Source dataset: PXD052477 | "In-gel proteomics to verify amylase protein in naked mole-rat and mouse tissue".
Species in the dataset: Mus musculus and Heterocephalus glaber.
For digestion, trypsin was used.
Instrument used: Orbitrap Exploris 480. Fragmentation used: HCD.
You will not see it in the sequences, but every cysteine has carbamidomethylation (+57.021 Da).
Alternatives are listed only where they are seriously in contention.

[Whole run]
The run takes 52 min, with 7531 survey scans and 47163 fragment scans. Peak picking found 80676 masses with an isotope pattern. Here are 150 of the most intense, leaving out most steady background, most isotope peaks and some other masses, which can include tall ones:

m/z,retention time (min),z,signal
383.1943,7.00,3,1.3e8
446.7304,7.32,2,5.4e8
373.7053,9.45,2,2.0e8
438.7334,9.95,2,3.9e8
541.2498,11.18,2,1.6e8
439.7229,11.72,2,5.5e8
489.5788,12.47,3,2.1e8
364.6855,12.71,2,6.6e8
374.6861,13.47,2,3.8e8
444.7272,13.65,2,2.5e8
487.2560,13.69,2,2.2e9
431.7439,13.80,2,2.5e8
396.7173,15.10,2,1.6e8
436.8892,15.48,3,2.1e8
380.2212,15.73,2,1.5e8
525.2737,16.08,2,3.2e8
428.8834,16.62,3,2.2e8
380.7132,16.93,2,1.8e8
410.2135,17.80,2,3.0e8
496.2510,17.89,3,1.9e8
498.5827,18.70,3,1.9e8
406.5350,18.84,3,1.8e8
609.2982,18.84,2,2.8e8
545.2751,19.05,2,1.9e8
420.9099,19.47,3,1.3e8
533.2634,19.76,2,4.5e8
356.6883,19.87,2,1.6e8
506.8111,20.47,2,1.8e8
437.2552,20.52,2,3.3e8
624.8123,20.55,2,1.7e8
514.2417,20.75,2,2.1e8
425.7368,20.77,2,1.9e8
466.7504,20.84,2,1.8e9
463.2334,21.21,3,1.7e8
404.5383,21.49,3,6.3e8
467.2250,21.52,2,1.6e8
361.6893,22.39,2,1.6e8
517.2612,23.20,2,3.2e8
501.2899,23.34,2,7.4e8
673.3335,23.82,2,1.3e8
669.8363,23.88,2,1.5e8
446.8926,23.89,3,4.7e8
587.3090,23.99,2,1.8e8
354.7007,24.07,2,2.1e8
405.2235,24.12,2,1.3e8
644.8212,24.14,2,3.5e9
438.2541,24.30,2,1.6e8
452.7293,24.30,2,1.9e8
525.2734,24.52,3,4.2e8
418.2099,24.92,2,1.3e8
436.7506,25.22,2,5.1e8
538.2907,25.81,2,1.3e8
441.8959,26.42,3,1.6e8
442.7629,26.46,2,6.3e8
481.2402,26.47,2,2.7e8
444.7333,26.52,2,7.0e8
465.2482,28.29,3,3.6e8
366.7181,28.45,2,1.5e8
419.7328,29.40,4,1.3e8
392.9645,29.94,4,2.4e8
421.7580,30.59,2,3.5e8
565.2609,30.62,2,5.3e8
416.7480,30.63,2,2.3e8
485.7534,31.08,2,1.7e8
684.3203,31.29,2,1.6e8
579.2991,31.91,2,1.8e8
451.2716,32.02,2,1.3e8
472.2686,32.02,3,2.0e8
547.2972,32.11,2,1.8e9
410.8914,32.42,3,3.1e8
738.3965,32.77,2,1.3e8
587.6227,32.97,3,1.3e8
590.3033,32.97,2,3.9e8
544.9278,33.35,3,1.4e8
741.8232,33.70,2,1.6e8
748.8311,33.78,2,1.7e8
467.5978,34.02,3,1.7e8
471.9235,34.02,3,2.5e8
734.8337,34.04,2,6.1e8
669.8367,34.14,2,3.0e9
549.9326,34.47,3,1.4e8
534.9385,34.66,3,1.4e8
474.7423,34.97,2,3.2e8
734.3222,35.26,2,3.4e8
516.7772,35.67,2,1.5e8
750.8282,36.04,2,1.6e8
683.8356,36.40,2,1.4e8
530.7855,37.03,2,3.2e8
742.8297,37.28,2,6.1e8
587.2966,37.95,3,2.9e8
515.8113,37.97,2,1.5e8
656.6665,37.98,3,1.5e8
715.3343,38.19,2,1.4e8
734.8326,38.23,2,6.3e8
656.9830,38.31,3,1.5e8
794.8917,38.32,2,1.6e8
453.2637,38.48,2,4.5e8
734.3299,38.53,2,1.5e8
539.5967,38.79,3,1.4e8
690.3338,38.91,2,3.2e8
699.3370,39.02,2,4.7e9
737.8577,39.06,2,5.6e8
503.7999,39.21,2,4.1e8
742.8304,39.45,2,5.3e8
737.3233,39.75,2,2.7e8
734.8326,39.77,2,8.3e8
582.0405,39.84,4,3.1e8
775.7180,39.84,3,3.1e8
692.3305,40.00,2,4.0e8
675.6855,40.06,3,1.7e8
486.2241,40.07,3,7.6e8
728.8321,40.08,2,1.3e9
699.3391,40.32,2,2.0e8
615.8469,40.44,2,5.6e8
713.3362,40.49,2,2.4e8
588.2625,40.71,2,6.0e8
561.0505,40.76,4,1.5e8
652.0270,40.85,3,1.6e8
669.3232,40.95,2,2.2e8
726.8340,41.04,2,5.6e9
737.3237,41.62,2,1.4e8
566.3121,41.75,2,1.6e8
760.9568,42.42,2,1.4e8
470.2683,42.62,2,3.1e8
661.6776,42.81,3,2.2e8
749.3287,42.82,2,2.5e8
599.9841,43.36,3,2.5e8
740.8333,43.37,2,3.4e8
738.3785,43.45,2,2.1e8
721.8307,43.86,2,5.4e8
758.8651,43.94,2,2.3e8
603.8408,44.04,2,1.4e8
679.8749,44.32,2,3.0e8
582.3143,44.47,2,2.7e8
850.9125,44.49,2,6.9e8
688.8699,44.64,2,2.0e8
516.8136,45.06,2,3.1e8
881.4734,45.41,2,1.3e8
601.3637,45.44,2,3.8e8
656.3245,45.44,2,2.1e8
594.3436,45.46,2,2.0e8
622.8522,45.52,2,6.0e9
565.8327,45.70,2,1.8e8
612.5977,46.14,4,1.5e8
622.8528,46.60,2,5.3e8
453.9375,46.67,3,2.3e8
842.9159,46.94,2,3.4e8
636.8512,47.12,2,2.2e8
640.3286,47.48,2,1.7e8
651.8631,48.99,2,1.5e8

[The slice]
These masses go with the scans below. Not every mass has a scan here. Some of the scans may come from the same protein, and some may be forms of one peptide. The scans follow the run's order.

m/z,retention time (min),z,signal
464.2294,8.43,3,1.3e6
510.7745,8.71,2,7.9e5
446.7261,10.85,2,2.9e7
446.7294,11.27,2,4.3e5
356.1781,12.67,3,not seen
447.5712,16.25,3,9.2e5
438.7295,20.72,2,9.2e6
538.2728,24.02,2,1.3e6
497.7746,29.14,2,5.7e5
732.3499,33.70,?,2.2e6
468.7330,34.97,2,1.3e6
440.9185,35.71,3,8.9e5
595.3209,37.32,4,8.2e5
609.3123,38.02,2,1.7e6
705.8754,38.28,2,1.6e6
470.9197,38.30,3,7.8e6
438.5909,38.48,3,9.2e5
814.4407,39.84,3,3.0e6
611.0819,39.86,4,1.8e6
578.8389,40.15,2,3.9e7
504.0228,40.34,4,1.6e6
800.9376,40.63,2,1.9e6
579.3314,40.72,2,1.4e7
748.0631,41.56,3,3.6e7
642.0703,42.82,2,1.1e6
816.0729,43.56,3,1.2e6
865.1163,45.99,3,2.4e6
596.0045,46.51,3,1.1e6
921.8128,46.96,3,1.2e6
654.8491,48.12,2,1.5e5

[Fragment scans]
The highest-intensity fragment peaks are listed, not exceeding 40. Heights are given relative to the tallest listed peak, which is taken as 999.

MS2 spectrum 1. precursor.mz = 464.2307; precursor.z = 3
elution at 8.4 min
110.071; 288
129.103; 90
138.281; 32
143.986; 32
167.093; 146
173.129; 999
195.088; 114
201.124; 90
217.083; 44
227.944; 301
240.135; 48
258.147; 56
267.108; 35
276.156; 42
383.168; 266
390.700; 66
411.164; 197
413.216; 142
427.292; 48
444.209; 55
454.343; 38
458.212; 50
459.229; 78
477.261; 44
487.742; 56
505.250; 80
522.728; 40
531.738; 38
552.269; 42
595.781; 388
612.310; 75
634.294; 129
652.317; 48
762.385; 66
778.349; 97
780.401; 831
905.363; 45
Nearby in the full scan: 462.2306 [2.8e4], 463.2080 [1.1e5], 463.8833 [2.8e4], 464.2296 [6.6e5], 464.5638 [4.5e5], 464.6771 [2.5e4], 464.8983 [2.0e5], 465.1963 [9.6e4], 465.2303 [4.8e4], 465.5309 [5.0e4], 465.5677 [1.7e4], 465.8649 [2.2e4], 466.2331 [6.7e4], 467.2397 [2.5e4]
Peptide candidates:
1. SLSEGHPAAQHEK (prob. 0.99)
Assigned peaks: 276.156 = y2; 413.216 = y3; 612.310 = y5; 780.401 = y7; 390.700 = y7^2; 459.229 = y8^2; 487.742 = y9^2; 552.269 = y10^2; 595.781 = y11^2; 652.317 = y12^2; 201.124 = b2; 129.103 = y1-H2O; 258.147 = y2-H2O; 762.385 = y7-H2O; 173.129 = a2; 167.093 = internal GH-CO; 195.088 = internal GH; 217.083 = internal SE; 240.135 = internal PAA; 267.108 = internal HE; 411.164 = internal SEGH; 505.250 = internal PAAQH; 634.294 = internal PAAQHE; 110.071 = immonium H

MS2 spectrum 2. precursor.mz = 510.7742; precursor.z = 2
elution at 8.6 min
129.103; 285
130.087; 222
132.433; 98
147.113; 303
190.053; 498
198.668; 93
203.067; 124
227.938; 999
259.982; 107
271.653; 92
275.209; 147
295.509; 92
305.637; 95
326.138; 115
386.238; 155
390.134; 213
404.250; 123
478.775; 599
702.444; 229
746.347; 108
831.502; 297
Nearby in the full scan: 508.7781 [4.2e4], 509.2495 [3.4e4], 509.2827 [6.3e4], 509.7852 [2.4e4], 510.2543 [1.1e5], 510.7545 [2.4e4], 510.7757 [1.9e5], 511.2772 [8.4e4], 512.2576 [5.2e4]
Peptide candidates:
1. [Acetyl]-M[Oxidation]EAVKEKK (prob. 0.99)
Assigned peaks: 147.113 = y1; 275.209 = y2; 404.250 = y3; 702.444 = y6; 831.502 = y7; 190.053 = b1; 390.134 = b3; 746.347 = b6; 129.103 = y1-H2O; 130.087 = y1-NH3; 386.238 = y3-H2O; 326.138 = b3-CH4SO; 478.775 = prec-CH4SO^2

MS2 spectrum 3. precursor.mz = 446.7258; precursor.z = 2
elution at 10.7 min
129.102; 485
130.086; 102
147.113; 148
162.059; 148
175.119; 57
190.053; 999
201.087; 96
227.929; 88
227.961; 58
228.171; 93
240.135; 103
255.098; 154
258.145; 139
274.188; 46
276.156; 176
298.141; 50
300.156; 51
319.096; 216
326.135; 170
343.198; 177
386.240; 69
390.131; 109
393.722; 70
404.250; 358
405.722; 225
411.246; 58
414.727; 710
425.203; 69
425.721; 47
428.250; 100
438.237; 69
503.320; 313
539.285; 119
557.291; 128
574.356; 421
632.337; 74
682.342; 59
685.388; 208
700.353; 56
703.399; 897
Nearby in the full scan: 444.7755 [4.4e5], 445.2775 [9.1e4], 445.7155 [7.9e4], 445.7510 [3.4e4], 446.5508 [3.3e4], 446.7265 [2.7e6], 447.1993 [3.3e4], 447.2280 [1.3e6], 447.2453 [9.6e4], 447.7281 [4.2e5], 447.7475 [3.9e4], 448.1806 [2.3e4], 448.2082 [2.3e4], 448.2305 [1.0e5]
Against scan 2, this peptide measures about 128.10 Da lighter. Recurring here: scan 2's b1, b3 and y1. Moved by the same mass: that scan's y3 to 276.156 (y2 here), y6 to 574.356 (y5 here), y7 to 703.399 (y6 here).
Peptide candidates:
1. [Acetyl]-M[Oxidation]EAVKEK (prob. 0.99)
Assigned peaks: 147.113 = y1; 276.156 = y2; 404.250 = y3; 503.320 = y4; 574.356 = y5; 703.399 = y6; 190.053 = b1; 319.096 = b2; 390.131 = b3; 129.102 = y1-H2O; 130.086 = y1-NH3; 258.145 = y2-H2O; 386.240 = y3-H2O; 685.388 = y6-H2O; 343.198 = y6-H2O^2; 255.098 = b2-CH4SO; 326.135 = b3-CH4SO; 425.203 = b4-CH4SO; 682.342 = b6-CH4SO; 162.059 = a1; 414.727 = prec-CH4SO^2; 201.087 = internal EA; 228.171 = internal VK; 300.156 = internal EAV; 428.250 = internal EAVK

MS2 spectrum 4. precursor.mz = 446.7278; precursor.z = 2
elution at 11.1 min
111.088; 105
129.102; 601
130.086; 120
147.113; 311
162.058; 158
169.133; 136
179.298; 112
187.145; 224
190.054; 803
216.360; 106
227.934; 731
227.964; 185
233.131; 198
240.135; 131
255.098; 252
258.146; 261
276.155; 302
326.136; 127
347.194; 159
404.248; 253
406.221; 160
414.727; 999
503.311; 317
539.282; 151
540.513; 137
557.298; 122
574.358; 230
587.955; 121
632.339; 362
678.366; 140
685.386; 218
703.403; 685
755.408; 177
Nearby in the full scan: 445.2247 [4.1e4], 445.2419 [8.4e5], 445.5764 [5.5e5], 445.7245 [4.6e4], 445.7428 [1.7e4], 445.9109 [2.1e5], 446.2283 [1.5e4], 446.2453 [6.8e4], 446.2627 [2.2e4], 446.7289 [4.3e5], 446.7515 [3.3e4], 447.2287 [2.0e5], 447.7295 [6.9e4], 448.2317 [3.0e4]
Same precursor as scan 3 and at about the same time. The peaks in common include scan 3's b1, y1, y2, y3, y4, y5 and y6.
Peptide candidates:
1. [Acetyl]-M[Oxidation]EAVKEK (prob. 0.99)
Assigned peaks: 147.113 = y1; 276.155 = y2; 404.248 = y3; 503.311 = y4; 574.358 = y5; 703.403 = y6; 190.054 = b1; 129.102 = y1-H2O; 130.086 = y1-NH3; 258.146 = y2-H2O; 685.386 = y6-H2O; 255.098 = b2-CH4SO; 326.136 = b3-CH4SO; 162.058 = a1; 414.727 = prec-CH4SO^2

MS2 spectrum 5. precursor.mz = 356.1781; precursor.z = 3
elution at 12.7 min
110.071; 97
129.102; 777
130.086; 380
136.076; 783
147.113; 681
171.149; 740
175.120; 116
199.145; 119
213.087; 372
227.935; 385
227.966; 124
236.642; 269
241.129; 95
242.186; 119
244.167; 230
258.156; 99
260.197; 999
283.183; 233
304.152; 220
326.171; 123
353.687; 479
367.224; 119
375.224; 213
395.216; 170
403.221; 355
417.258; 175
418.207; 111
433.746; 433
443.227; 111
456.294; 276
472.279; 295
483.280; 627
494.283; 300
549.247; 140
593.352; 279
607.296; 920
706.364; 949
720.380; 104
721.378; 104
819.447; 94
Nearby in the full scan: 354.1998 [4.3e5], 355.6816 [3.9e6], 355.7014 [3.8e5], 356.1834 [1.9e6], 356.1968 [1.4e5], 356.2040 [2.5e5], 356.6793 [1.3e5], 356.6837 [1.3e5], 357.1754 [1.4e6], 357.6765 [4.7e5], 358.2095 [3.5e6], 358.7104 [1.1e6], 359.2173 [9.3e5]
Peptide candidates: none found

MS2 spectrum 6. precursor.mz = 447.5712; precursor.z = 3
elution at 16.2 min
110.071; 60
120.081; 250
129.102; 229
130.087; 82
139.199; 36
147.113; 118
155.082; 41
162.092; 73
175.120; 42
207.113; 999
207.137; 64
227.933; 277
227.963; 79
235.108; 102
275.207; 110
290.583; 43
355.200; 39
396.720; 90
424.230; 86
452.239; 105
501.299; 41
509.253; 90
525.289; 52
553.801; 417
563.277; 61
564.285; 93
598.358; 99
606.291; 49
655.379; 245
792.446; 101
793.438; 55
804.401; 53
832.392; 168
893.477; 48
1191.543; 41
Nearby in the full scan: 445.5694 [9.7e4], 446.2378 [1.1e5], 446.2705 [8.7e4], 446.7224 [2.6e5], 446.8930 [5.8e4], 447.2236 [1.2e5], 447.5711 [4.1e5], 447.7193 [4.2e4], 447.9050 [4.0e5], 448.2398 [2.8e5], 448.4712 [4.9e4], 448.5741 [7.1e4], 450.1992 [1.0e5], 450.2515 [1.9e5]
Peptide candidates:
1. SFGGVTHGPPEKK (prob. 0.99)
Assigned peaks: 147.113 = y1; 275.207 = y2; 501.299 = y4; 598.358 = y5; 655.379 = y6; 792.446 = y7; 396.720 = y7^2; 893.477 = y8; 525.289 = y10^2; 553.801 = y11^2; 235.108 = b2; 129.102 = y1-H2O; 130.087 = y1-NH3; 207.113 = a2; 155.082 = internal GP; 355.200 = internal PEK; 110.071 = immonium H; 120.081 = immonium F

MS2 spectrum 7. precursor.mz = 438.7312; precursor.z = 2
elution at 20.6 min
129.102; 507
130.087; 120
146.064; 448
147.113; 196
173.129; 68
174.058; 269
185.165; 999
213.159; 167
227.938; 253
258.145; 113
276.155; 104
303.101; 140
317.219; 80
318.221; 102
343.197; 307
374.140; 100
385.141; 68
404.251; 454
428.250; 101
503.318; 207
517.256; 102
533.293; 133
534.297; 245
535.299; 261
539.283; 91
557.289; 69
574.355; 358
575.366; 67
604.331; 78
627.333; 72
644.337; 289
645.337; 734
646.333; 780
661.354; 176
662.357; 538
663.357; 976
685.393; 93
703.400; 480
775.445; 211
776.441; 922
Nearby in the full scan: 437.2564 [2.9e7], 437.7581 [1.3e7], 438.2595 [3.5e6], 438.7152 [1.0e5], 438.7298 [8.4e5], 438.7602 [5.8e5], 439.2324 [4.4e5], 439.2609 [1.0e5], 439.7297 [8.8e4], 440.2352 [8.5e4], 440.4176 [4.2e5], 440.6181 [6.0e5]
Relative to scan 3, this peptide measures about 15.99 Da lighter. Recurring here: that scan's y1, y2, y3, y4, y5 and y6. Shifted by that mass: that scan's b1 to 174.058, b2 to 303.101, b3 to 374.140.
Peptide candidates:
1. [Acetyl]-MEAVKEK (prob. 0.99)
Assigned peaks: 147.113 = y1; 276.155 = y2; 404.251 = y3; 503.318 = y4; 574.355 = y5; 703.400 = y6; 174.058 = b1; 303.101 = b2; 374.140 = b3; 129.102 = y1-H2O; 130.087 = y1-NH3; 258.145 = y2-H2O; 685.393 = y6-H2O; 343.197 = y6-H2O^2; 146.064 = a1; 428.250 = internal EAVK

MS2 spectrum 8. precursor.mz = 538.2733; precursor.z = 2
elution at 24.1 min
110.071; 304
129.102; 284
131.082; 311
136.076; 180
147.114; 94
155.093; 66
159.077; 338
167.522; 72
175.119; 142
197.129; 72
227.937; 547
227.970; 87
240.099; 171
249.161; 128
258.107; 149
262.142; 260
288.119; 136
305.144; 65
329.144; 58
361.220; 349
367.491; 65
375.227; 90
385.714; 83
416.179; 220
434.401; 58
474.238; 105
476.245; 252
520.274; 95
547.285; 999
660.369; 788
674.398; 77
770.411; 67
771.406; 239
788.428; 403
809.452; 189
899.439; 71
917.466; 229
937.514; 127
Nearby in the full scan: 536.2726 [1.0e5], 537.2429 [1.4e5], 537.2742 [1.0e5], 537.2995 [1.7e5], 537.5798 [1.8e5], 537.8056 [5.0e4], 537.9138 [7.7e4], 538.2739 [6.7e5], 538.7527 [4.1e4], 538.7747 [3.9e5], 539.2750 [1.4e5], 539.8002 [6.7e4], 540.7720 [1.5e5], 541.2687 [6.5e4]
Peptide candidates:
1. SAEQIADSVR (prob. 0.99)
Assigned peaks: 175.119 = y1; 361.220 = y3; 476.245 = y4; 547.285 = y5; 660.369 = y6; 788.428 = y7; 917.466 = y8; 159.077 = b2; 288.119 = b3; 416.179 = b4; 770.411 = y7-H2O; 771.406 = y7-NH3; 385.714 = y7-H2O^2; 131.082 = a2; 240.099 = internal EQ-H2O; 258.107 = internal EQ; 329.144 = internal AEQ

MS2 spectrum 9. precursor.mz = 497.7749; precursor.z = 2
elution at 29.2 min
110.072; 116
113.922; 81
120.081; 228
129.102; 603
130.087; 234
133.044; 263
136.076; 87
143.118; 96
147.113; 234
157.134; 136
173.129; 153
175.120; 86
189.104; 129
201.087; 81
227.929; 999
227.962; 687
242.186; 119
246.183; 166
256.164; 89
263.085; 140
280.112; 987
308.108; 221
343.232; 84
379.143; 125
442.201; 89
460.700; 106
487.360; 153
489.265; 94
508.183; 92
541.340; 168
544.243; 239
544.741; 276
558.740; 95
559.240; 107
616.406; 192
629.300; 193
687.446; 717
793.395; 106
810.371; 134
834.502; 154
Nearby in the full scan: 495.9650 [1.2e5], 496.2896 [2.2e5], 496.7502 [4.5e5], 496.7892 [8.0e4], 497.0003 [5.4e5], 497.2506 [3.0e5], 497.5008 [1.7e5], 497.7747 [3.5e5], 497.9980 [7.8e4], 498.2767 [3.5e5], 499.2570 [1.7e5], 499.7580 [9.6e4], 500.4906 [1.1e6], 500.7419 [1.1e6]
Peptide candidates:
1. CFAELKVK (prob. 0.99)
Assigned peaks: 147.113 = y1; 246.183 = y2; 487.360 = y4; 616.406 = y5; 687.446 = y6; 834.502 = y7; 308.108 = b2; 379.143 = b3; 508.183 = b4; 129.102 = y1-H2O; 130.087 = y1-NH3; 133.044 = a1; 280.112 = a2; 489.265 = prec-NH3^2; 201.087 = internal AE; 242.186 = internal LK; 120.081 = immonium F

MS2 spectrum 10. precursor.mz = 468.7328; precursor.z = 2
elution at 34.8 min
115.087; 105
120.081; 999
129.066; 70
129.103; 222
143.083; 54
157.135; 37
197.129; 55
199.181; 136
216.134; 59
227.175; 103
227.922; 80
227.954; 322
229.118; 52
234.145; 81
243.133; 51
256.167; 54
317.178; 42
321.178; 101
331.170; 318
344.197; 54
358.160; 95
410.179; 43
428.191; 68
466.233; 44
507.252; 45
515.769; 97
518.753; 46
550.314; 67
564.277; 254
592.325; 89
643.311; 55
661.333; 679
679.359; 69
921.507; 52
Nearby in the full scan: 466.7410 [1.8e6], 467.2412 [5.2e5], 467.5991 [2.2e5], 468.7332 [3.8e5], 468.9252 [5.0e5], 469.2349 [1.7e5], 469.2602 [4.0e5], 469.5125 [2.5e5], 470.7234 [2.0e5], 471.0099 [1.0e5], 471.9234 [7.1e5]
Peptide candidates:
1. GAFPGWSSK (prob. 0.99)
Assigned peaks: 234.145 = y2; 321.178 = y3; 564.277 = y5; 661.333 = y6; 331.170 = y6^2; 129.066 = b2; 129.103 = y1-H2O; 216.134 = y2-H2O; 428.191 = internal PGWS; 120.081 = immonium F

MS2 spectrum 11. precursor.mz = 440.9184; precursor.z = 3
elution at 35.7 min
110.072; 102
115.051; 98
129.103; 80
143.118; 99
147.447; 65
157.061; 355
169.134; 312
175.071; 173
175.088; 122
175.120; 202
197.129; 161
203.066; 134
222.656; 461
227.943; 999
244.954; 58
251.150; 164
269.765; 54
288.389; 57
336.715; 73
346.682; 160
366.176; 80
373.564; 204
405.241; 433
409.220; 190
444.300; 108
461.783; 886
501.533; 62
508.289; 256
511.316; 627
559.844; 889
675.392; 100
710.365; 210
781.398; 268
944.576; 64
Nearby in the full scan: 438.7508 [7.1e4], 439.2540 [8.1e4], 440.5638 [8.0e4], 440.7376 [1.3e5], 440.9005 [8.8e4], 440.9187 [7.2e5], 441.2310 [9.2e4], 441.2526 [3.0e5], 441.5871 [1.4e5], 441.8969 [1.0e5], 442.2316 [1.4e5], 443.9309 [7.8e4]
Peptide candidates:
1. SDPVLHIDLRR (prob. 0.99)
Assigned peaks: 175.120 = y1; 444.300 = y3; 222.656 = y3^2; 336.715 = y5^2; 405.241 = y6^2; 461.783 = y7^2; 511.316 = y8^2; 559.844 = y9^2; 373.564 = y9^3; 203.066 = b2; 175.071 = a2; 169.134 = internal PV-CO; 197.129 = internal PV; 251.150 = internal LH; 366.176 = internal HID; 110.072 = immonium H

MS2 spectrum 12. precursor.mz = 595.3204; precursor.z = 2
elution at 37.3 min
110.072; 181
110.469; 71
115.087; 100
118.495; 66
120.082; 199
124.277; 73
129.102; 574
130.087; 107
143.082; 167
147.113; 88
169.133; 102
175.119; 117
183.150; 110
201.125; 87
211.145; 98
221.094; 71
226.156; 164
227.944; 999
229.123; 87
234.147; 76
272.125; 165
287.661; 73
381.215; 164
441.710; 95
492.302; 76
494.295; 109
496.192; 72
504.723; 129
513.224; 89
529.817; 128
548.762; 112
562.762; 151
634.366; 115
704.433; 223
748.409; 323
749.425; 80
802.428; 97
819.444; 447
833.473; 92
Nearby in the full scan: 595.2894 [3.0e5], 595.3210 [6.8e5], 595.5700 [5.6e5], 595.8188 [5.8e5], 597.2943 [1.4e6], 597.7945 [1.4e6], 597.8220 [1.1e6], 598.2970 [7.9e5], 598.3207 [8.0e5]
Peptide candidates:
1. AAEVANAAGFIR (prob. 0.98)
Assigned peaks: 175.119 = y1; 634.366 = y6; 748.409 = y7; 819.444 = y8; 143.082 = b2; 272.125 = b3; 802.428 = y8-NH3; 115.087 = a2; 120.082 = immonium F

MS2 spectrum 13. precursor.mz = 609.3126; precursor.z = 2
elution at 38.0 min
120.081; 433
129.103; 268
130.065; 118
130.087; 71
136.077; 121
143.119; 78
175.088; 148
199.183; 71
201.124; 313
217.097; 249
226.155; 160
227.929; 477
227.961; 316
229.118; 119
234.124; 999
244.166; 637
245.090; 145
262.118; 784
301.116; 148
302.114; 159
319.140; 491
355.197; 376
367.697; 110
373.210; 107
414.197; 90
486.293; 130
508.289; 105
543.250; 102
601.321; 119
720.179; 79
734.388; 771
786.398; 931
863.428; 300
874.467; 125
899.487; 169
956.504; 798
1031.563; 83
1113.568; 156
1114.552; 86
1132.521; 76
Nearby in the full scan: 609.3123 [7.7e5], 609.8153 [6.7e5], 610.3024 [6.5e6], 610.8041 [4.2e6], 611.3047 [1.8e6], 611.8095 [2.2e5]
Peptide candidates:
1. NFGIGQDIQ[Deamidated]PK (prob. 0.99)
Assigned peaks: 244.166 = y2; 373.210 = y3; 486.293 = y4; 601.321 = y5; 786.398 = y7; 899.487 = y8; 956.504 = y9; 262.118 = b2; 319.140 = b3; 129.103 = y1-H2O; 130.087 = y1-NH3; 226.155 = y2-H2O; 355.197 = y3-H2O; 245.090 = b2-NH3; 302.114 = b3-NH3; 234.124 = a2; 201.124 = internal DI-CO; 229.118 = internal DI; 301.116 = internal GQD; 414.197 = internal IGQD; 120.081 = immonium F

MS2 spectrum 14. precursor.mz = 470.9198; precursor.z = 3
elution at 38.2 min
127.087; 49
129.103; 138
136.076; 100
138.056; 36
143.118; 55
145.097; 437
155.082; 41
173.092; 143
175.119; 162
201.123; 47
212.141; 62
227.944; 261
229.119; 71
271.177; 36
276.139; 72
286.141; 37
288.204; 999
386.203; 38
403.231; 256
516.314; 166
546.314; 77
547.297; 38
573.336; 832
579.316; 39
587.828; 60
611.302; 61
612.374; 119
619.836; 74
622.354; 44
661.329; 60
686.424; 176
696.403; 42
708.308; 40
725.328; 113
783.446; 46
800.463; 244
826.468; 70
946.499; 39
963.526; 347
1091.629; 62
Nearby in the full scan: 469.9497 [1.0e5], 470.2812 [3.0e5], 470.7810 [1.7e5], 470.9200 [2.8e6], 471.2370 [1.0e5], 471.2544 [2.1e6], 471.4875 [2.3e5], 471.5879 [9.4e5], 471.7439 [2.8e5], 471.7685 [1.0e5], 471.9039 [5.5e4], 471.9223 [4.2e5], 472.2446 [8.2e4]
Peptide candidates:
1. TAM[Oxidation]KYNLGLDLR (prob. 0.99)
Assigned peaks: 175.119 = y1; 288.204 = y2; 403.231 = y3; 516.314 = y4; 573.336 = y5; 686.424 = y6; 800.463 = y7; 963.526 = y8; 1091.629 = y9; 546.314 = y9^2; 619.836 = y10^2; 173.092 = b2; 725.328 = b6; 271.177 = y2-NH3; 386.203 = y3-NH3; 946.499 = y8-NH3; 155.082 = b2-H2O; 661.329 = b6-CH4SO; 708.308 = b6-NH3; 145.097 = a2; 201.123 = internal LD-CO; 229.119 = internal LD; 276.139 = internal M[Oxidation]K; 286.141 = internal GLD; 136.076 = immonium Y

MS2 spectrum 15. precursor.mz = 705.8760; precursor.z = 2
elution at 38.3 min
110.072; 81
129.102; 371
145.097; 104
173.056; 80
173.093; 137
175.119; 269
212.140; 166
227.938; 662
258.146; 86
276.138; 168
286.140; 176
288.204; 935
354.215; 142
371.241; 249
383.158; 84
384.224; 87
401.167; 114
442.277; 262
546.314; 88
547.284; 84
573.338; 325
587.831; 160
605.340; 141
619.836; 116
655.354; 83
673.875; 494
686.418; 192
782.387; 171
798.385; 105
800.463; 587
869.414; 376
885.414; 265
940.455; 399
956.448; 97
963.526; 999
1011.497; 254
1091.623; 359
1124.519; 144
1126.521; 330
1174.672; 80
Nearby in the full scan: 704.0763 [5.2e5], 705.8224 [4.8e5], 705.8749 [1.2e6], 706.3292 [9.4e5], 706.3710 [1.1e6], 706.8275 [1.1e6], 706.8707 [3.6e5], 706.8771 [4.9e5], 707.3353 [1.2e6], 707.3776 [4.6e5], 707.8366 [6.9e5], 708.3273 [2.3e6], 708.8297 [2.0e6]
Same neutral mass as scan 14, at another charge and at about the same time. Recurring here: scan 14's y2, y5, y6, y7, y8, y9, y9^2 and y10^2.
Peptide candidates:
1. TAM[Oxidation]KYNLGLDLR (prob. 0.99)
Assigned peaks: 175.119 = y1; 288.204 = y2; 573.338 = y5; 686.418 = y6; 800.463 = y7; 963.526 = y8; 1091.623 = y9; 546.314 = y9^2; 619.836 = y10^2; 655.354 = y11^2; 173.093 = b2; 587.831 = y10-CH4SO^2; 384.224 = b4-CH4SO; 145.097 = a2; 673.875 = prec-CH4SO^2; 276.138 = internal M[Oxidation]K; 286.140 = internal GLD

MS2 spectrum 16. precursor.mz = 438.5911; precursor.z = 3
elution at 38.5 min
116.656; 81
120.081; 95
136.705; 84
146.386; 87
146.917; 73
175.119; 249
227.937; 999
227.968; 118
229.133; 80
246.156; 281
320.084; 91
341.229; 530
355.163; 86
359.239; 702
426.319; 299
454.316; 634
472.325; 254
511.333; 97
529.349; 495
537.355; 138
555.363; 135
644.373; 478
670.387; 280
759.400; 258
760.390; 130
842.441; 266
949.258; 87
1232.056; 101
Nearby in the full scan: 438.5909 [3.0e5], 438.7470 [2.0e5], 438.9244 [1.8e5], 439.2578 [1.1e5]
Peptide candidates:
1. RIALTDN[Deamidated]GLIAR (prob. 0.99)
Assigned peaks: 175.119 = y1; 246.156 = y2; 359.239 = y3; 472.325 = y4; 529.349 = y5; 644.373 = y6; 759.400 = y7; 341.229 = b3; 454.316 = b4; 555.363 = b5; 670.387 = b6; 842.441 = b8; 229.133 = y2-NH3; 537.355 = b5-H2O; 426.319 = a4

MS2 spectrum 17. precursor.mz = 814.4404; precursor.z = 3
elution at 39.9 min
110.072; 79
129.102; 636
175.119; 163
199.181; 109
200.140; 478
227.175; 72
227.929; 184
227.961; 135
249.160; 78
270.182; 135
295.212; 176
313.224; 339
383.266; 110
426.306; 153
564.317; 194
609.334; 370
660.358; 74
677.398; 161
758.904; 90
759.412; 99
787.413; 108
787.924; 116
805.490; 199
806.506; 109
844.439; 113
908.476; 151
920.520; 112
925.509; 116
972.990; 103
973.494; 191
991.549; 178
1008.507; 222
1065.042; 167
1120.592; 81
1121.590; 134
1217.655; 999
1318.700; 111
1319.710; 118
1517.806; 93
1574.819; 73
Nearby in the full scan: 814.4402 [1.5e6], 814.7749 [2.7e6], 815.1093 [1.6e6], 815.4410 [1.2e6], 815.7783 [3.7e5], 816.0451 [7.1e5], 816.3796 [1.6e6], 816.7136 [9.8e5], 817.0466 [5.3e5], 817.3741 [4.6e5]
Peptide candidates:
1. AKIIAEGANGPTTPEADKIFLER (prob. 0.99)
Assigned peaks: 175.119 = y1; 564.317 = y4; 677.398 = y5; 805.490 = y6; 920.520 = y7; 991.549 = y8; 1120.592 = y9; 1217.655 = y10; 609.334 = y10^2; 1318.700 = y11; 758.904 = y13^2; 787.413 = y14^2; 844.439 = y15^2; 908.476 = y17^2; 972.990 = y18^2; 1008.507 = y19^2; 1065.042 = y20^2; 1121.590 = y21^2; 200.140 = b2; 313.224 = b3; 426.306 = b4; 925.509 = b10; 295.212 = b3-H2O; 199.181 = internal II-CO; 227.175 = internal II; 759.412 = y13^2 13C; 973.494 = y18^2 13C; 1319.710 = y11 13C

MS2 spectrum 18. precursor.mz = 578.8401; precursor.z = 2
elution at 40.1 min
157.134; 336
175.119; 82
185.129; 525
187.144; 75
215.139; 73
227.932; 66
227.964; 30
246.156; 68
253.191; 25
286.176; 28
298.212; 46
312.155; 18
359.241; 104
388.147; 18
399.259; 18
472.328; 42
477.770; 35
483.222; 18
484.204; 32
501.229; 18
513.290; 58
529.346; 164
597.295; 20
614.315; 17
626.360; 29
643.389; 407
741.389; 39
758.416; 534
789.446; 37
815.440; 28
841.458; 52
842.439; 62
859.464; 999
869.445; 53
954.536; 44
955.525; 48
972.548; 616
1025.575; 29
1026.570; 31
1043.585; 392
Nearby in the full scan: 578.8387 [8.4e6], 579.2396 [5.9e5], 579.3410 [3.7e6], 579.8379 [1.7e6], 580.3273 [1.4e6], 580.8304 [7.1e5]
Compared with scan 16, this peptide measures about 157.09 Da lighter. The peaks in common include scan 16's y1, y2, y3, y4 and y5.
Peptide candidates:
1. IALTDNGLIAR (prob. 0.99)
Assigned peaks: 175.119 = y1; 246.156 = y2; 359.241 = y3; 472.328 = y4; 529.346 = y5; 643.389 = y6; 758.416 = y7; 859.464 = y8; 972.548 = y9; 1043.585 = y10; 185.129 = b2; 298.212 = b3; 399.259 = b4; 626.360 = y6-NH3; 741.389 = y7-NH3; 841.458 = y8-H2O; 842.439 = y8-NH3; 954.536 = y9-H2O; 955.525 = y9-NH3; 477.770 = y9-H2O^2; 1025.575 = y10-H2O; 513.290 = y10-H2O^2; 157.134 = a2; 187.144 = internal LT-CO; 215.139 = internal LT; 286.176 = internal ALT; 388.147 = internal TDNG; 1026.570 = y10-H2O 13C

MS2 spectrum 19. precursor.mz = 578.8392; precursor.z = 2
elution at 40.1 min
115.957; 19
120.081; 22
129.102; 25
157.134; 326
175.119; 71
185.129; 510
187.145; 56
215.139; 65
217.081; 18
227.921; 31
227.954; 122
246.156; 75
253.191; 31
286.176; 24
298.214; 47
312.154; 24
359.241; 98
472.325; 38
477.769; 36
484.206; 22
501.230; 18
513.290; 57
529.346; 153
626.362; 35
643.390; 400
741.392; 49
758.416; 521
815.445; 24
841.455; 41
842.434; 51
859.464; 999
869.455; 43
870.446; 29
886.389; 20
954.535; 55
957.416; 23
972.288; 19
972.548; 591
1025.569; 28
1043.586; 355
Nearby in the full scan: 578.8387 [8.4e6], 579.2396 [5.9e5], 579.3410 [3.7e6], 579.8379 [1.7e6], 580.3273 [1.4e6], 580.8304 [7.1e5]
The same precursor as scan 18 and at about the same time. The peaks in common include scan 18's y3, y4, y5, y6, y7, y8, y9 and y10.
Peptide candidates:
1. IALTDNGLIAR (prob. 0.99)
Assigned peaks: 175.119 = y1; 246.156 = y2; 359.241 = y3; 472.325 = y4; 529.346 = y5; 643.390 = y6; 758.416 = y7; 859.464 = y8; 972.548 = y9; 1043.586 = y10; 185.129 = b2; 298.214 = b3; 626.362 = y6-NH3; 741.392 = y7-NH3; 841.455 = y8-H2O; 842.434 = y8-NH3; 954.535 = y9-H2O; 477.769 = y9-H2O^2; 1025.569 = y10-H2O; 513.290 = y10-H2O^2; 157.134 = a2; 187.145 = internal LT-CO; 215.139 = internal LT; 217.081 = internal TD; 286.176 = internal ALT

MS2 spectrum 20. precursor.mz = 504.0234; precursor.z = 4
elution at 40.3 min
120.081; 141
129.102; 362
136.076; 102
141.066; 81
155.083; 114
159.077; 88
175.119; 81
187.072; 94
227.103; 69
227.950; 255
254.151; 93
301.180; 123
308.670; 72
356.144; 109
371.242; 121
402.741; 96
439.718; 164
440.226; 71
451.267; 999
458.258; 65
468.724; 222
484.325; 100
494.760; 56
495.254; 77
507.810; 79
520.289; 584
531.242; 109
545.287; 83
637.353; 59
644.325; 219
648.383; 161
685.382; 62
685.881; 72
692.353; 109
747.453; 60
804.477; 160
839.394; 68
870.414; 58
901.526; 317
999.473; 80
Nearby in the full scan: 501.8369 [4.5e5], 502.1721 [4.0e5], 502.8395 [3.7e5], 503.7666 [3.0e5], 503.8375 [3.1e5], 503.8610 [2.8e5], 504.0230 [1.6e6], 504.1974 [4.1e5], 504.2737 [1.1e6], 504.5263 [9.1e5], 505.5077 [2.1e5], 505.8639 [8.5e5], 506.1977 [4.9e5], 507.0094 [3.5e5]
Peptide candidates:
1. ADTKDLPEELPGVKPFTR (prob. 0.99)
Assigned peaks: 175.119 = y1; 520.289 = y4; 648.383 = y5; 747.453 = y6; 804.477 = y7; 402.741 = y7^2; 901.526 = y8; 451.267 = y8^2; 301.180 = y8^3; 507.810 = y9^2; 685.382 = y12^2; 187.072 = b2; 531.242 = b5; 644.325 = b6; 870.414 = b8; 999.473 = b9; 159.077 = a2; 155.083 = internal PG; 227.103 = internal PE; 254.151 = internal PGV; 356.144 = internal PEE; 458.258 = internal TKDL; 120.081 = immonium F; 685.881 = y12^2 13C

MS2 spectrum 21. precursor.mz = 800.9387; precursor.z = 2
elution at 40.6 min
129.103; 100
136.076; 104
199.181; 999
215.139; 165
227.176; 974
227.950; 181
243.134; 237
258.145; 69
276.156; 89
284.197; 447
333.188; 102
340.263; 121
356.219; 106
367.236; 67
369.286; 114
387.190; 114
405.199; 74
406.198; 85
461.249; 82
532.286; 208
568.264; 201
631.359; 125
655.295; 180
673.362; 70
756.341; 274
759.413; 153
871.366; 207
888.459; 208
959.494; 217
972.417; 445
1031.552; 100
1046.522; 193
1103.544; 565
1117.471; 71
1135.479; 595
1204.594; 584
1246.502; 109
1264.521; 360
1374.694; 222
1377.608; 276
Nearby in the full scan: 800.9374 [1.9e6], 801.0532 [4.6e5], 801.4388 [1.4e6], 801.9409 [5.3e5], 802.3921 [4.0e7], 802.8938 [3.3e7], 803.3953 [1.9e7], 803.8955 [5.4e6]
Peptide candidates:
1. LLGLTGSAEQVAQASR (prob. 0.99)
Assigned peaks: 333.188 = y3; 461.249 = y4; 532.286 = y5; 631.359 = y6; 759.413 = y7; 888.459 = y8; 959.494 = y9; 1046.522 = y10; 1103.544 = y11; 1204.594 = y12; 1374.694 = y14; 227.176 = b2; 284.197 = b3; 199.181 = a2; 215.139 = internal LT

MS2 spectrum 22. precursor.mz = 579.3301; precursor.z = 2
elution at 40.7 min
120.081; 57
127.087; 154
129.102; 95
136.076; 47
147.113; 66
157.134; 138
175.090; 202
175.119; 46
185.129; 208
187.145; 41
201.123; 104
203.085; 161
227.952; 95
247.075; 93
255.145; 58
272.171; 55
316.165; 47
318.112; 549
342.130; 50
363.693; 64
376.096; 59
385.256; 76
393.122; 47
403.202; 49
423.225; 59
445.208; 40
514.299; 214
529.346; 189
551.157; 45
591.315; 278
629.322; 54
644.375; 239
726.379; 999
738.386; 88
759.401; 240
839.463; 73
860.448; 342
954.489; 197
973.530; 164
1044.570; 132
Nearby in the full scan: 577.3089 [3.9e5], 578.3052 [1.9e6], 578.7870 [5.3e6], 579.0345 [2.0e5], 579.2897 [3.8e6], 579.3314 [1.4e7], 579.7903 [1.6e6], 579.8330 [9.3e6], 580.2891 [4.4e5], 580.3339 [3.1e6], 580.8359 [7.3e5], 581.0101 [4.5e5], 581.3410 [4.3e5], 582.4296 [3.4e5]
Against scan 18, the neutral mass is about 0.98 Da heavier. The peaks in common include scan 18's b2, y1 and y5. Moved by the same mass: that scan's y6 to 644.375, y7 to 759.401, y8 to 860.448, y9 to 973.530, y10 to 1044.570.
Peptide candidates:
1. IALTDN[Deamidated]GLIAR (prob. 0.99)
Assigned peaks: 175.119 = y1; 529.346 = y5; 644.375 = y6; 759.401 = y7; 860.448 = y8; 973.530 = y9; 1044.570 = y10; 185.129 = b2; 157.134 = a2

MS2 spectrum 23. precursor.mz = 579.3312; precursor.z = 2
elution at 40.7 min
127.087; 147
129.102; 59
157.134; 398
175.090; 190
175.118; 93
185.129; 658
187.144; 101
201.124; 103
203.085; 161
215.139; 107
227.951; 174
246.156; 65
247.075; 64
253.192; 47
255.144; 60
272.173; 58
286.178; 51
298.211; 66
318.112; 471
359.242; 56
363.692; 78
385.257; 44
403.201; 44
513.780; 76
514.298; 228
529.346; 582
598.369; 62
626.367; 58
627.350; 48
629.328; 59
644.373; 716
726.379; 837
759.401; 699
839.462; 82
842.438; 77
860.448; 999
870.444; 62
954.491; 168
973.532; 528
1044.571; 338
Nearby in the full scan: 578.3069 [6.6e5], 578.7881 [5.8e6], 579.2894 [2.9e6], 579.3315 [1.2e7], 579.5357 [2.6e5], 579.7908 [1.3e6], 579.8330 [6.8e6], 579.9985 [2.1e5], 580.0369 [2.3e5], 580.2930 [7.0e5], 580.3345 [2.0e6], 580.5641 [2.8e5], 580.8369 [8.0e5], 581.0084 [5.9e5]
Same precursor as scan 22 and at about the same time. Recurring here: scan 22's b2, y1, y5, y6, y7, y8, y9 and y10.
Peptide candidates:
1. IALTDN[Deamidated]GLIAR (prob. 0.99)
Assigned peaks: 175.118 = y1; 246.156 = y2; 359.242 = y3; 529.346 = y5; 644.373 = y6; 759.401 = y7; 860.448 = y8; 973.532 = y9; 1044.571 = y10; 185.129 = b2; 298.211 = b3; 627.350 = y6-NH3; 842.438 = y8-H2O; 513.780 = y10-H2O^2; 157.134 = a2; 187.144 = internal LT-CO; 215.139 = internal LT; 286.178 = internal ALT

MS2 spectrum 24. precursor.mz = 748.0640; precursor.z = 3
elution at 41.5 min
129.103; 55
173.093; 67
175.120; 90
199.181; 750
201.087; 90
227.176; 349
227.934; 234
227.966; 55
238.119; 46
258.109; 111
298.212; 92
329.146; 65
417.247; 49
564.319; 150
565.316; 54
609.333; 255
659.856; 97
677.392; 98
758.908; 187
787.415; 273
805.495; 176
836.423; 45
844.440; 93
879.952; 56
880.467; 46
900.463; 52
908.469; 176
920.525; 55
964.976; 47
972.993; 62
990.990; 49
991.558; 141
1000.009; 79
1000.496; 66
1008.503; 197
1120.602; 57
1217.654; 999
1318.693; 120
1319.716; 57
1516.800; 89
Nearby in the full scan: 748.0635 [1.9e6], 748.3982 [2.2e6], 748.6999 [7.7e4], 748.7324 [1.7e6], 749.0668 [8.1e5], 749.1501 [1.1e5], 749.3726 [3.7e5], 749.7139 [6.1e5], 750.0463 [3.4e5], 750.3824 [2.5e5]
Compared with scan 17, this peptide measures about 199.13 Da lighter. The peaks in common include that scan's y10^2, y11, y13^2, y14^2, y15^2, y17^2, y18^2 and y19^2. Shifted by that mass: that scan's b4 to 227.176 (b2 here).
Peptide candidates:
1. IIAEGANGPTTPEADKIFLER (prob. 0.99)
Assigned peaks: 175.120 = y1; 417.247 = y3; 564.319 = y4; 677.392 = y5; 805.495 = y6; 920.525 = y7; 991.558 = y8; 1120.602 = y9; 1217.654 = y10; 609.333 = y10^2; 1318.693 = y11; 659.856 = y11^2; 1516.800 = y13; 758.908 = y13^2; 787.415 = y14^2; 844.440 = y15^2; 879.952 = y16^2; 908.469 = y17^2; 972.993 = y18^2; 1008.503 = y19^2; 227.176 = b2; 298.212 = b3; 1000.009 = y19-NH3^2; 199.181 = a2; 173.093 = internal AE-CO; 201.087 = internal AE; 258.109 = internal AEG; 329.146 = internal AEGA

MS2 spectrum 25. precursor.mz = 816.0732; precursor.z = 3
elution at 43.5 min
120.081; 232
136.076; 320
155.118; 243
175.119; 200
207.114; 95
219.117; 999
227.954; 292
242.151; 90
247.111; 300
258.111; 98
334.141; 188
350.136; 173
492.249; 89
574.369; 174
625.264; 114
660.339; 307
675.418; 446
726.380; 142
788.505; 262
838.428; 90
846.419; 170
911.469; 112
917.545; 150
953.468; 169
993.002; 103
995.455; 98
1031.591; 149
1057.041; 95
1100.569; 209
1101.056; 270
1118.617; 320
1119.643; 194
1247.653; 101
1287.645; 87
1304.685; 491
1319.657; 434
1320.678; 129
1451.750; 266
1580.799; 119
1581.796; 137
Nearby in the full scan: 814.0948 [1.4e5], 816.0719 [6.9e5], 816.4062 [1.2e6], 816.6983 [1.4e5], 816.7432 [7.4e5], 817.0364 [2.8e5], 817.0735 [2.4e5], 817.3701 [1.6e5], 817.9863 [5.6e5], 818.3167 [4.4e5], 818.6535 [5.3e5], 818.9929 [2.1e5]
Peptide candidates:
1. M[Oxidation]VSGAYLQEFGESNEITSAIKR (prob. 0.99)
Assigned peaks: 175.119 = y1; 574.369 = y5; 675.418 = y6; 788.505 = y7; 917.545 = y8; 1031.591 = y9; 1118.617 = y10; 1247.653 = y11; 1304.685 = y12; 1451.750 = y13; 726.380 = y13^2; 1580.799 = y14; 911.469 = y16^2; 993.002 = y17^2; 1057.041 = y19^2; 1100.569 = y20^2; 247.111 = b2; 334.141 = b3; 625.264 = b6; 995.455 = b9; 1287.645 = y12-NH3; 846.419 = y15-NH3^2; 219.117 = a2; 242.151 = internal LQ; 258.111 = internal QE; 120.081 = immonium F; 136.076 = immonium Y; 1581.796 = y14 13C

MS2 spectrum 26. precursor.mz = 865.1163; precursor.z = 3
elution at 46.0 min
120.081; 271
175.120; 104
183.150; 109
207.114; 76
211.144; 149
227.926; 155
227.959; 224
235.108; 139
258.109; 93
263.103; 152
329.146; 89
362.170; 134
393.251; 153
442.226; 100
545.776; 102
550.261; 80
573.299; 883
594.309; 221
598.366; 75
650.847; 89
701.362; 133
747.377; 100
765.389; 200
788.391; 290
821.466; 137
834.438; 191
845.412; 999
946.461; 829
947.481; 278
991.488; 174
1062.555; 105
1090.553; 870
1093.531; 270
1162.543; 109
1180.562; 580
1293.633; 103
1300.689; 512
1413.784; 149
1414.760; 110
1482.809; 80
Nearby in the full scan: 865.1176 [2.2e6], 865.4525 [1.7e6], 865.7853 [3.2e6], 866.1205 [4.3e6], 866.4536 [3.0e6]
Peptide candidates:
1. AGEALVSHPEVPLISFTGSQPTAER (prob. 0.99)
Assigned peaks: 175.120 = y1; 573.299 = y5; 701.362 = y6; 788.391 = y7; 845.412 = y8; 946.461 = y9; 1093.531 = y10; 1180.562 = y11; 1293.633 = y12; 258.109 = b3; 329.146 = b4; 442.226 = b5; 765.389 = b8; 991.488 = b10; 1090.553 = b11; 545.776 = b11^2; 594.309 = b12^2; 1300.689 = b13; 650.847 = b13^2; 1413.784 = b14; 1162.543 = y11-H2O; 747.377 = b8-H2O; 1482.809 = b15-H2O; 1062.555 = a11; 183.150 = internal PL-CO; 207.114 = internal SF-CO; 211.144 = internal PL; 235.108 = internal SF; 120.081 = immonium F

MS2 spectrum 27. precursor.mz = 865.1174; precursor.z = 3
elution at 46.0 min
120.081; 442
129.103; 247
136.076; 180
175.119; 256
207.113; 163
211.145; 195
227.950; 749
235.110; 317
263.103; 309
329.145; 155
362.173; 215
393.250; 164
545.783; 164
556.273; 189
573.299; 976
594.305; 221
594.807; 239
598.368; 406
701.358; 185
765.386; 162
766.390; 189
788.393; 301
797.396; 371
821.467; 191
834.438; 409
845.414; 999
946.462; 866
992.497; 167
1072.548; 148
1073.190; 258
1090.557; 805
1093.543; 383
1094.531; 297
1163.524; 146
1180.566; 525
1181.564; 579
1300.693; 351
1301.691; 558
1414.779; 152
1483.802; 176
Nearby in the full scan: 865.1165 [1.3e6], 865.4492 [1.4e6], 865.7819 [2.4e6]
The same precursor as scan 26 and at about the same time. Recurring here: that scan's y1, y5, y6, y7, y8, y9, y10 and y11.
Peptide candidates:
1. AGEALVSHPEVPLISFTGSQPTAER (prob. 0.99)
Assigned peaks: 175.119 = y1; 573.299 = y5; 701.358 = y6; 788.393 = y7; 845.414 = y8; 946.462 = y9; 1093.543 = y10; 1180.566 = y11; 329.145 = b4; 765.386 = b8; 1090.557 = b11; 545.783 = b11^2; 594.305 = b12^2; 1300.693 = b13; 556.273 = y5-NH3; 1163.524 = y11-NH3; 1072.548 = b11-H2O; 207.113 = internal SF-CO; 211.145 = internal PL; 235.110 = internal SF; 120.081 = immonium F; 594.807 = b12^2 13C; 1181.564 = y11 13C; 1301.691 = b13 13C

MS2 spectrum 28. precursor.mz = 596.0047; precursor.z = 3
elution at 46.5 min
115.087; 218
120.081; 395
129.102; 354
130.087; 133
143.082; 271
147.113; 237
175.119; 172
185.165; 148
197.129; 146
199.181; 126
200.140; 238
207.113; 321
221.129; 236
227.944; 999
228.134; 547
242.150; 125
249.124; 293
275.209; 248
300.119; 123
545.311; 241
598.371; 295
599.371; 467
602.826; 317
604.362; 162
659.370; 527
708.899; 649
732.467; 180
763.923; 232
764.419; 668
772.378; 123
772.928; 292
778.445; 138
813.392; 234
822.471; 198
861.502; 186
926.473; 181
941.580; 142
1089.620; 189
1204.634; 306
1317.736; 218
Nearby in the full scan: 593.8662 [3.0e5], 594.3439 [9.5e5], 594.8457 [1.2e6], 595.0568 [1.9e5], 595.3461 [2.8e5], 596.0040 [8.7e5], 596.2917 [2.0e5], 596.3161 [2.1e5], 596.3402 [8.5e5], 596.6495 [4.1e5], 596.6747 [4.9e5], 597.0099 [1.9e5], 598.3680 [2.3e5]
Peptide candidates:
1. AAVQVLDDIEKSLEKK (prob. 0.99)
Assigned peaks: 147.113 = y1; 275.209 = y2; 604.362 = y5; 732.467 = y6; 861.502 = y7; 1089.620 = y9; 545.311 = y9^2; 1204.634 = y10; 602.826 = y10^2; 1317.736 = y11; 659.370 = y11^2; 708.899 = y12^2; 772.928 = y13^2; 822.471 = y14^2; 143.082 = b2; 242.150 = b3; 129.102 = y1-H2O; 130.087 = y1-NH3; 763.923 = y13-H2O^2; 764.419 = y13-NH3^2; 115.087 = a2; 200.140 = internal VQ-CO; 228.134 = internal VQ

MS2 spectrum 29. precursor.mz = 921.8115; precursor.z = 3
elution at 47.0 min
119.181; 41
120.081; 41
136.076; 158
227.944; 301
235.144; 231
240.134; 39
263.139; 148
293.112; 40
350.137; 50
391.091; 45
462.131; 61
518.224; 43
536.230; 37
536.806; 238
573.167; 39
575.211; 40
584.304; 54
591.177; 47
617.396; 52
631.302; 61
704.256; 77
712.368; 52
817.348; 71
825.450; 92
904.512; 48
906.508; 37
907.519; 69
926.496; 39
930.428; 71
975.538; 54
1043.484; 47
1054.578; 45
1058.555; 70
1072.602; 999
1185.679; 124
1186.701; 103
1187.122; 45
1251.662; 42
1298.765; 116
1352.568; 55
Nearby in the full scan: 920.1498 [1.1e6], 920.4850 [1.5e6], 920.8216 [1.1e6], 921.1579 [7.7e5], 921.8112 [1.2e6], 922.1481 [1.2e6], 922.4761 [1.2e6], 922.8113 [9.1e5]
Peptide candidates:
1. VYEGSILEADCDILIPAASEKQLTK (prob. 0.90)
Assigned peaks: 617.396 = y5; 904.512 = y8; 975.538 = y9; 1072.602 = y10; 536.806 = y10^2; 1185.679 = y11; 1298.765 = y12; 263.139 = b2; 536.230 = b5; 1352.568 = b12; 1054.578 = y10-H2O; 518.224 = b5-H2O; 631.302 = b6-H2O; 235.144 = a2; 240.134 = internal PAA; 293.112 = internal YE; 350.137 = internal YEG; 391.091 = internal DCD; 462.131 = internal ADCD; 584.304 = internal PAASEK; 136.076 = immonium Y

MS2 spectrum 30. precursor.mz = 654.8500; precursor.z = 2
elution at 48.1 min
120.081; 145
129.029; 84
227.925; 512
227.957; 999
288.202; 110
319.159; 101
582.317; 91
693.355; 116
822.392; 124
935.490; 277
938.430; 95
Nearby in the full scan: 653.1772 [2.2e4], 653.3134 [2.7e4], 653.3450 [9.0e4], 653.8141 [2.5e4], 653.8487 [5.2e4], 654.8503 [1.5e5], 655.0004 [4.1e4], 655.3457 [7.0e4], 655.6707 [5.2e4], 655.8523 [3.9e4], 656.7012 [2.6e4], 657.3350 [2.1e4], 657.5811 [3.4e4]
Peptide candidates:
1. LLM[Oxidation]LENFIDGK (prob. 0.90)
Assigned peaks: 319.159 = y3; 693.355 = y6; 822.392 = y7; 935.490 = y8; 120.081 = immonium F

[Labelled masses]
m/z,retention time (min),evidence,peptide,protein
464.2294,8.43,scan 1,SLSEGHPAAQHEK,"Very long-chain specific acyl-CoA dehydrogenase, mitochondrial (G5B5A2)"
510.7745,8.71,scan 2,[Acetyl]-M[Oxidation]EAVKEKK,RPL7
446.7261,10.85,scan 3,[Acetyl]-M[Oxidation]EAVKEK,RPL7
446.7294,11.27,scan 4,[Acetyl]-M[Oxidation]EAVKEK,RPL7
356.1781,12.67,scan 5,unknown,-
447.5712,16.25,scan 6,SFGGVTHGPPEKK,"Very long-chain specific acyl-CoA dehydrogenase, mitochondrial (G5B5A2)"
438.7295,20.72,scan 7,[Acetyl]-MEAVKEK,RPL7
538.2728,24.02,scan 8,SAEQIADSVR,"Protein SCO2 homolog, mitochondrial isoform X1 (A0AAX6SYT7)"
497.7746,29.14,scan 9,CFAELKVK,RPL7
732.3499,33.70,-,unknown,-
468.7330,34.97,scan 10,GAFPGWSSK,Aldehyde dehydrogenase family 8 member A1 (G5AS58)
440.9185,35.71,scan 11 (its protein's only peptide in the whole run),SDPVLHIDLRR,Ppcdc (rests on one peptide)
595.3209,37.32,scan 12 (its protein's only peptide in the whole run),AAEVANAAGFIR,Abcb10 (rests on one peptide)
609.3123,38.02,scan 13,NFGIGQDIQ[Deamidated]PK,Rpl7a
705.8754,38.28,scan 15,TAM[Oxidation]KYNLGLDLR,Glud1
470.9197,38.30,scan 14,TAM[Oxidation]KYNLGLDLR,Glud1
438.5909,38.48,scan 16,RIALTDN[Deamidated]GLIAR,RPL7
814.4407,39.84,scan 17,AKIIAEGANGPTTPEADKIFLER,Glud1
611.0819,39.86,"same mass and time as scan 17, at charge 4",AKIIAEGANGPTTPEADKIFLER,Glud1
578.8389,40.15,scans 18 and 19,IALTDNGLIAR,RPL7
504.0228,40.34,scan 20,ADTKDLPEELPGVKPFTR,Mut
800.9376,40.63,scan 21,LLGLTGSAEQVAQASR,"Protein SCO2 homolog, mitochondrial isoform X1 (A0AAX6SYT7)"
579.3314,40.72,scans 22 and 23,IALTDN[Deamidated]GLIAR,RPL7
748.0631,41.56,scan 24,IIAEGANGPTTPEADKIFLER,Glud1
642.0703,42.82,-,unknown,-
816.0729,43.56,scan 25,M[Oxidation]VSGAYLQEFGESNEITSAIKR,Mut
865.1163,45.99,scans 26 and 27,AGEALVSHPEVPLISFTGSQPTAER,Aldehyde dehydrogenase family 8 member A1 (G5AS58)
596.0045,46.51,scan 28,AAVQVLDDIEKSLEKK,Mut
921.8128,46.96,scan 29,VYEGSILEADCDILIPAASEKQLTK,Glud1
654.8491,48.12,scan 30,LLM[Oxidation]LENFIDGK,Aldehyde dehydrogenase family 8 member A1 (G5AS58)

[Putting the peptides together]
- Scans 1 and 6: 2 peptides of Very long-chain specific acyl-CoA dehydrogenase, mitochondrial (GW7_13804, G5B5A2, Heterocephalus glaber). These scans cover residues 297-309 and 598-610 of its 665 residues.
- Scans 2, 3, 4, 7, 9, 16, 18, 19, 22 and 23: 5 peptides of Large ribosomal subunit protein uL30 (RPL7, G5B5T8, Heterocephalus glaber). These scans cover residues 1-8, 24-31 and 166-177 of its 248 residues.
- Scans 8 and 21: 2 peptides of Protein SCO2 homolog, mitochondrial isoform X1 (LOC106007592, A0AAX6SYT7, Heterocephalus glaber). These scans cover residues 218-233 and 276-285 of its 296 residues.
- Scans 10, 26, 27 and 30: 3 peptides of Aldehyde dehydrogenase family 8 member A1 (GW7_10564, G5AS58, Heterocephalus glaber). These scans cover residues 7-17, 56-64 and 303-327 of its 577 residues.
- Scans 14, 15, 17, 24 and 29: 4 peptides of Glutamate dehydrogenase 1, mitochondrial (Glud1, P26443, Mus musculus). These scans cover residues 366-390, 398-420 and 524-535 of its 558 residues.
- Scans 20, 25 and 28: 3 peptides of Methylmalonyl-CoA mutase, mitochondrial (Mut, G5BGH1, Heterocephalus glaber). These scans cover residues 76-93, 582-603 and 731-746 of its 750 residues.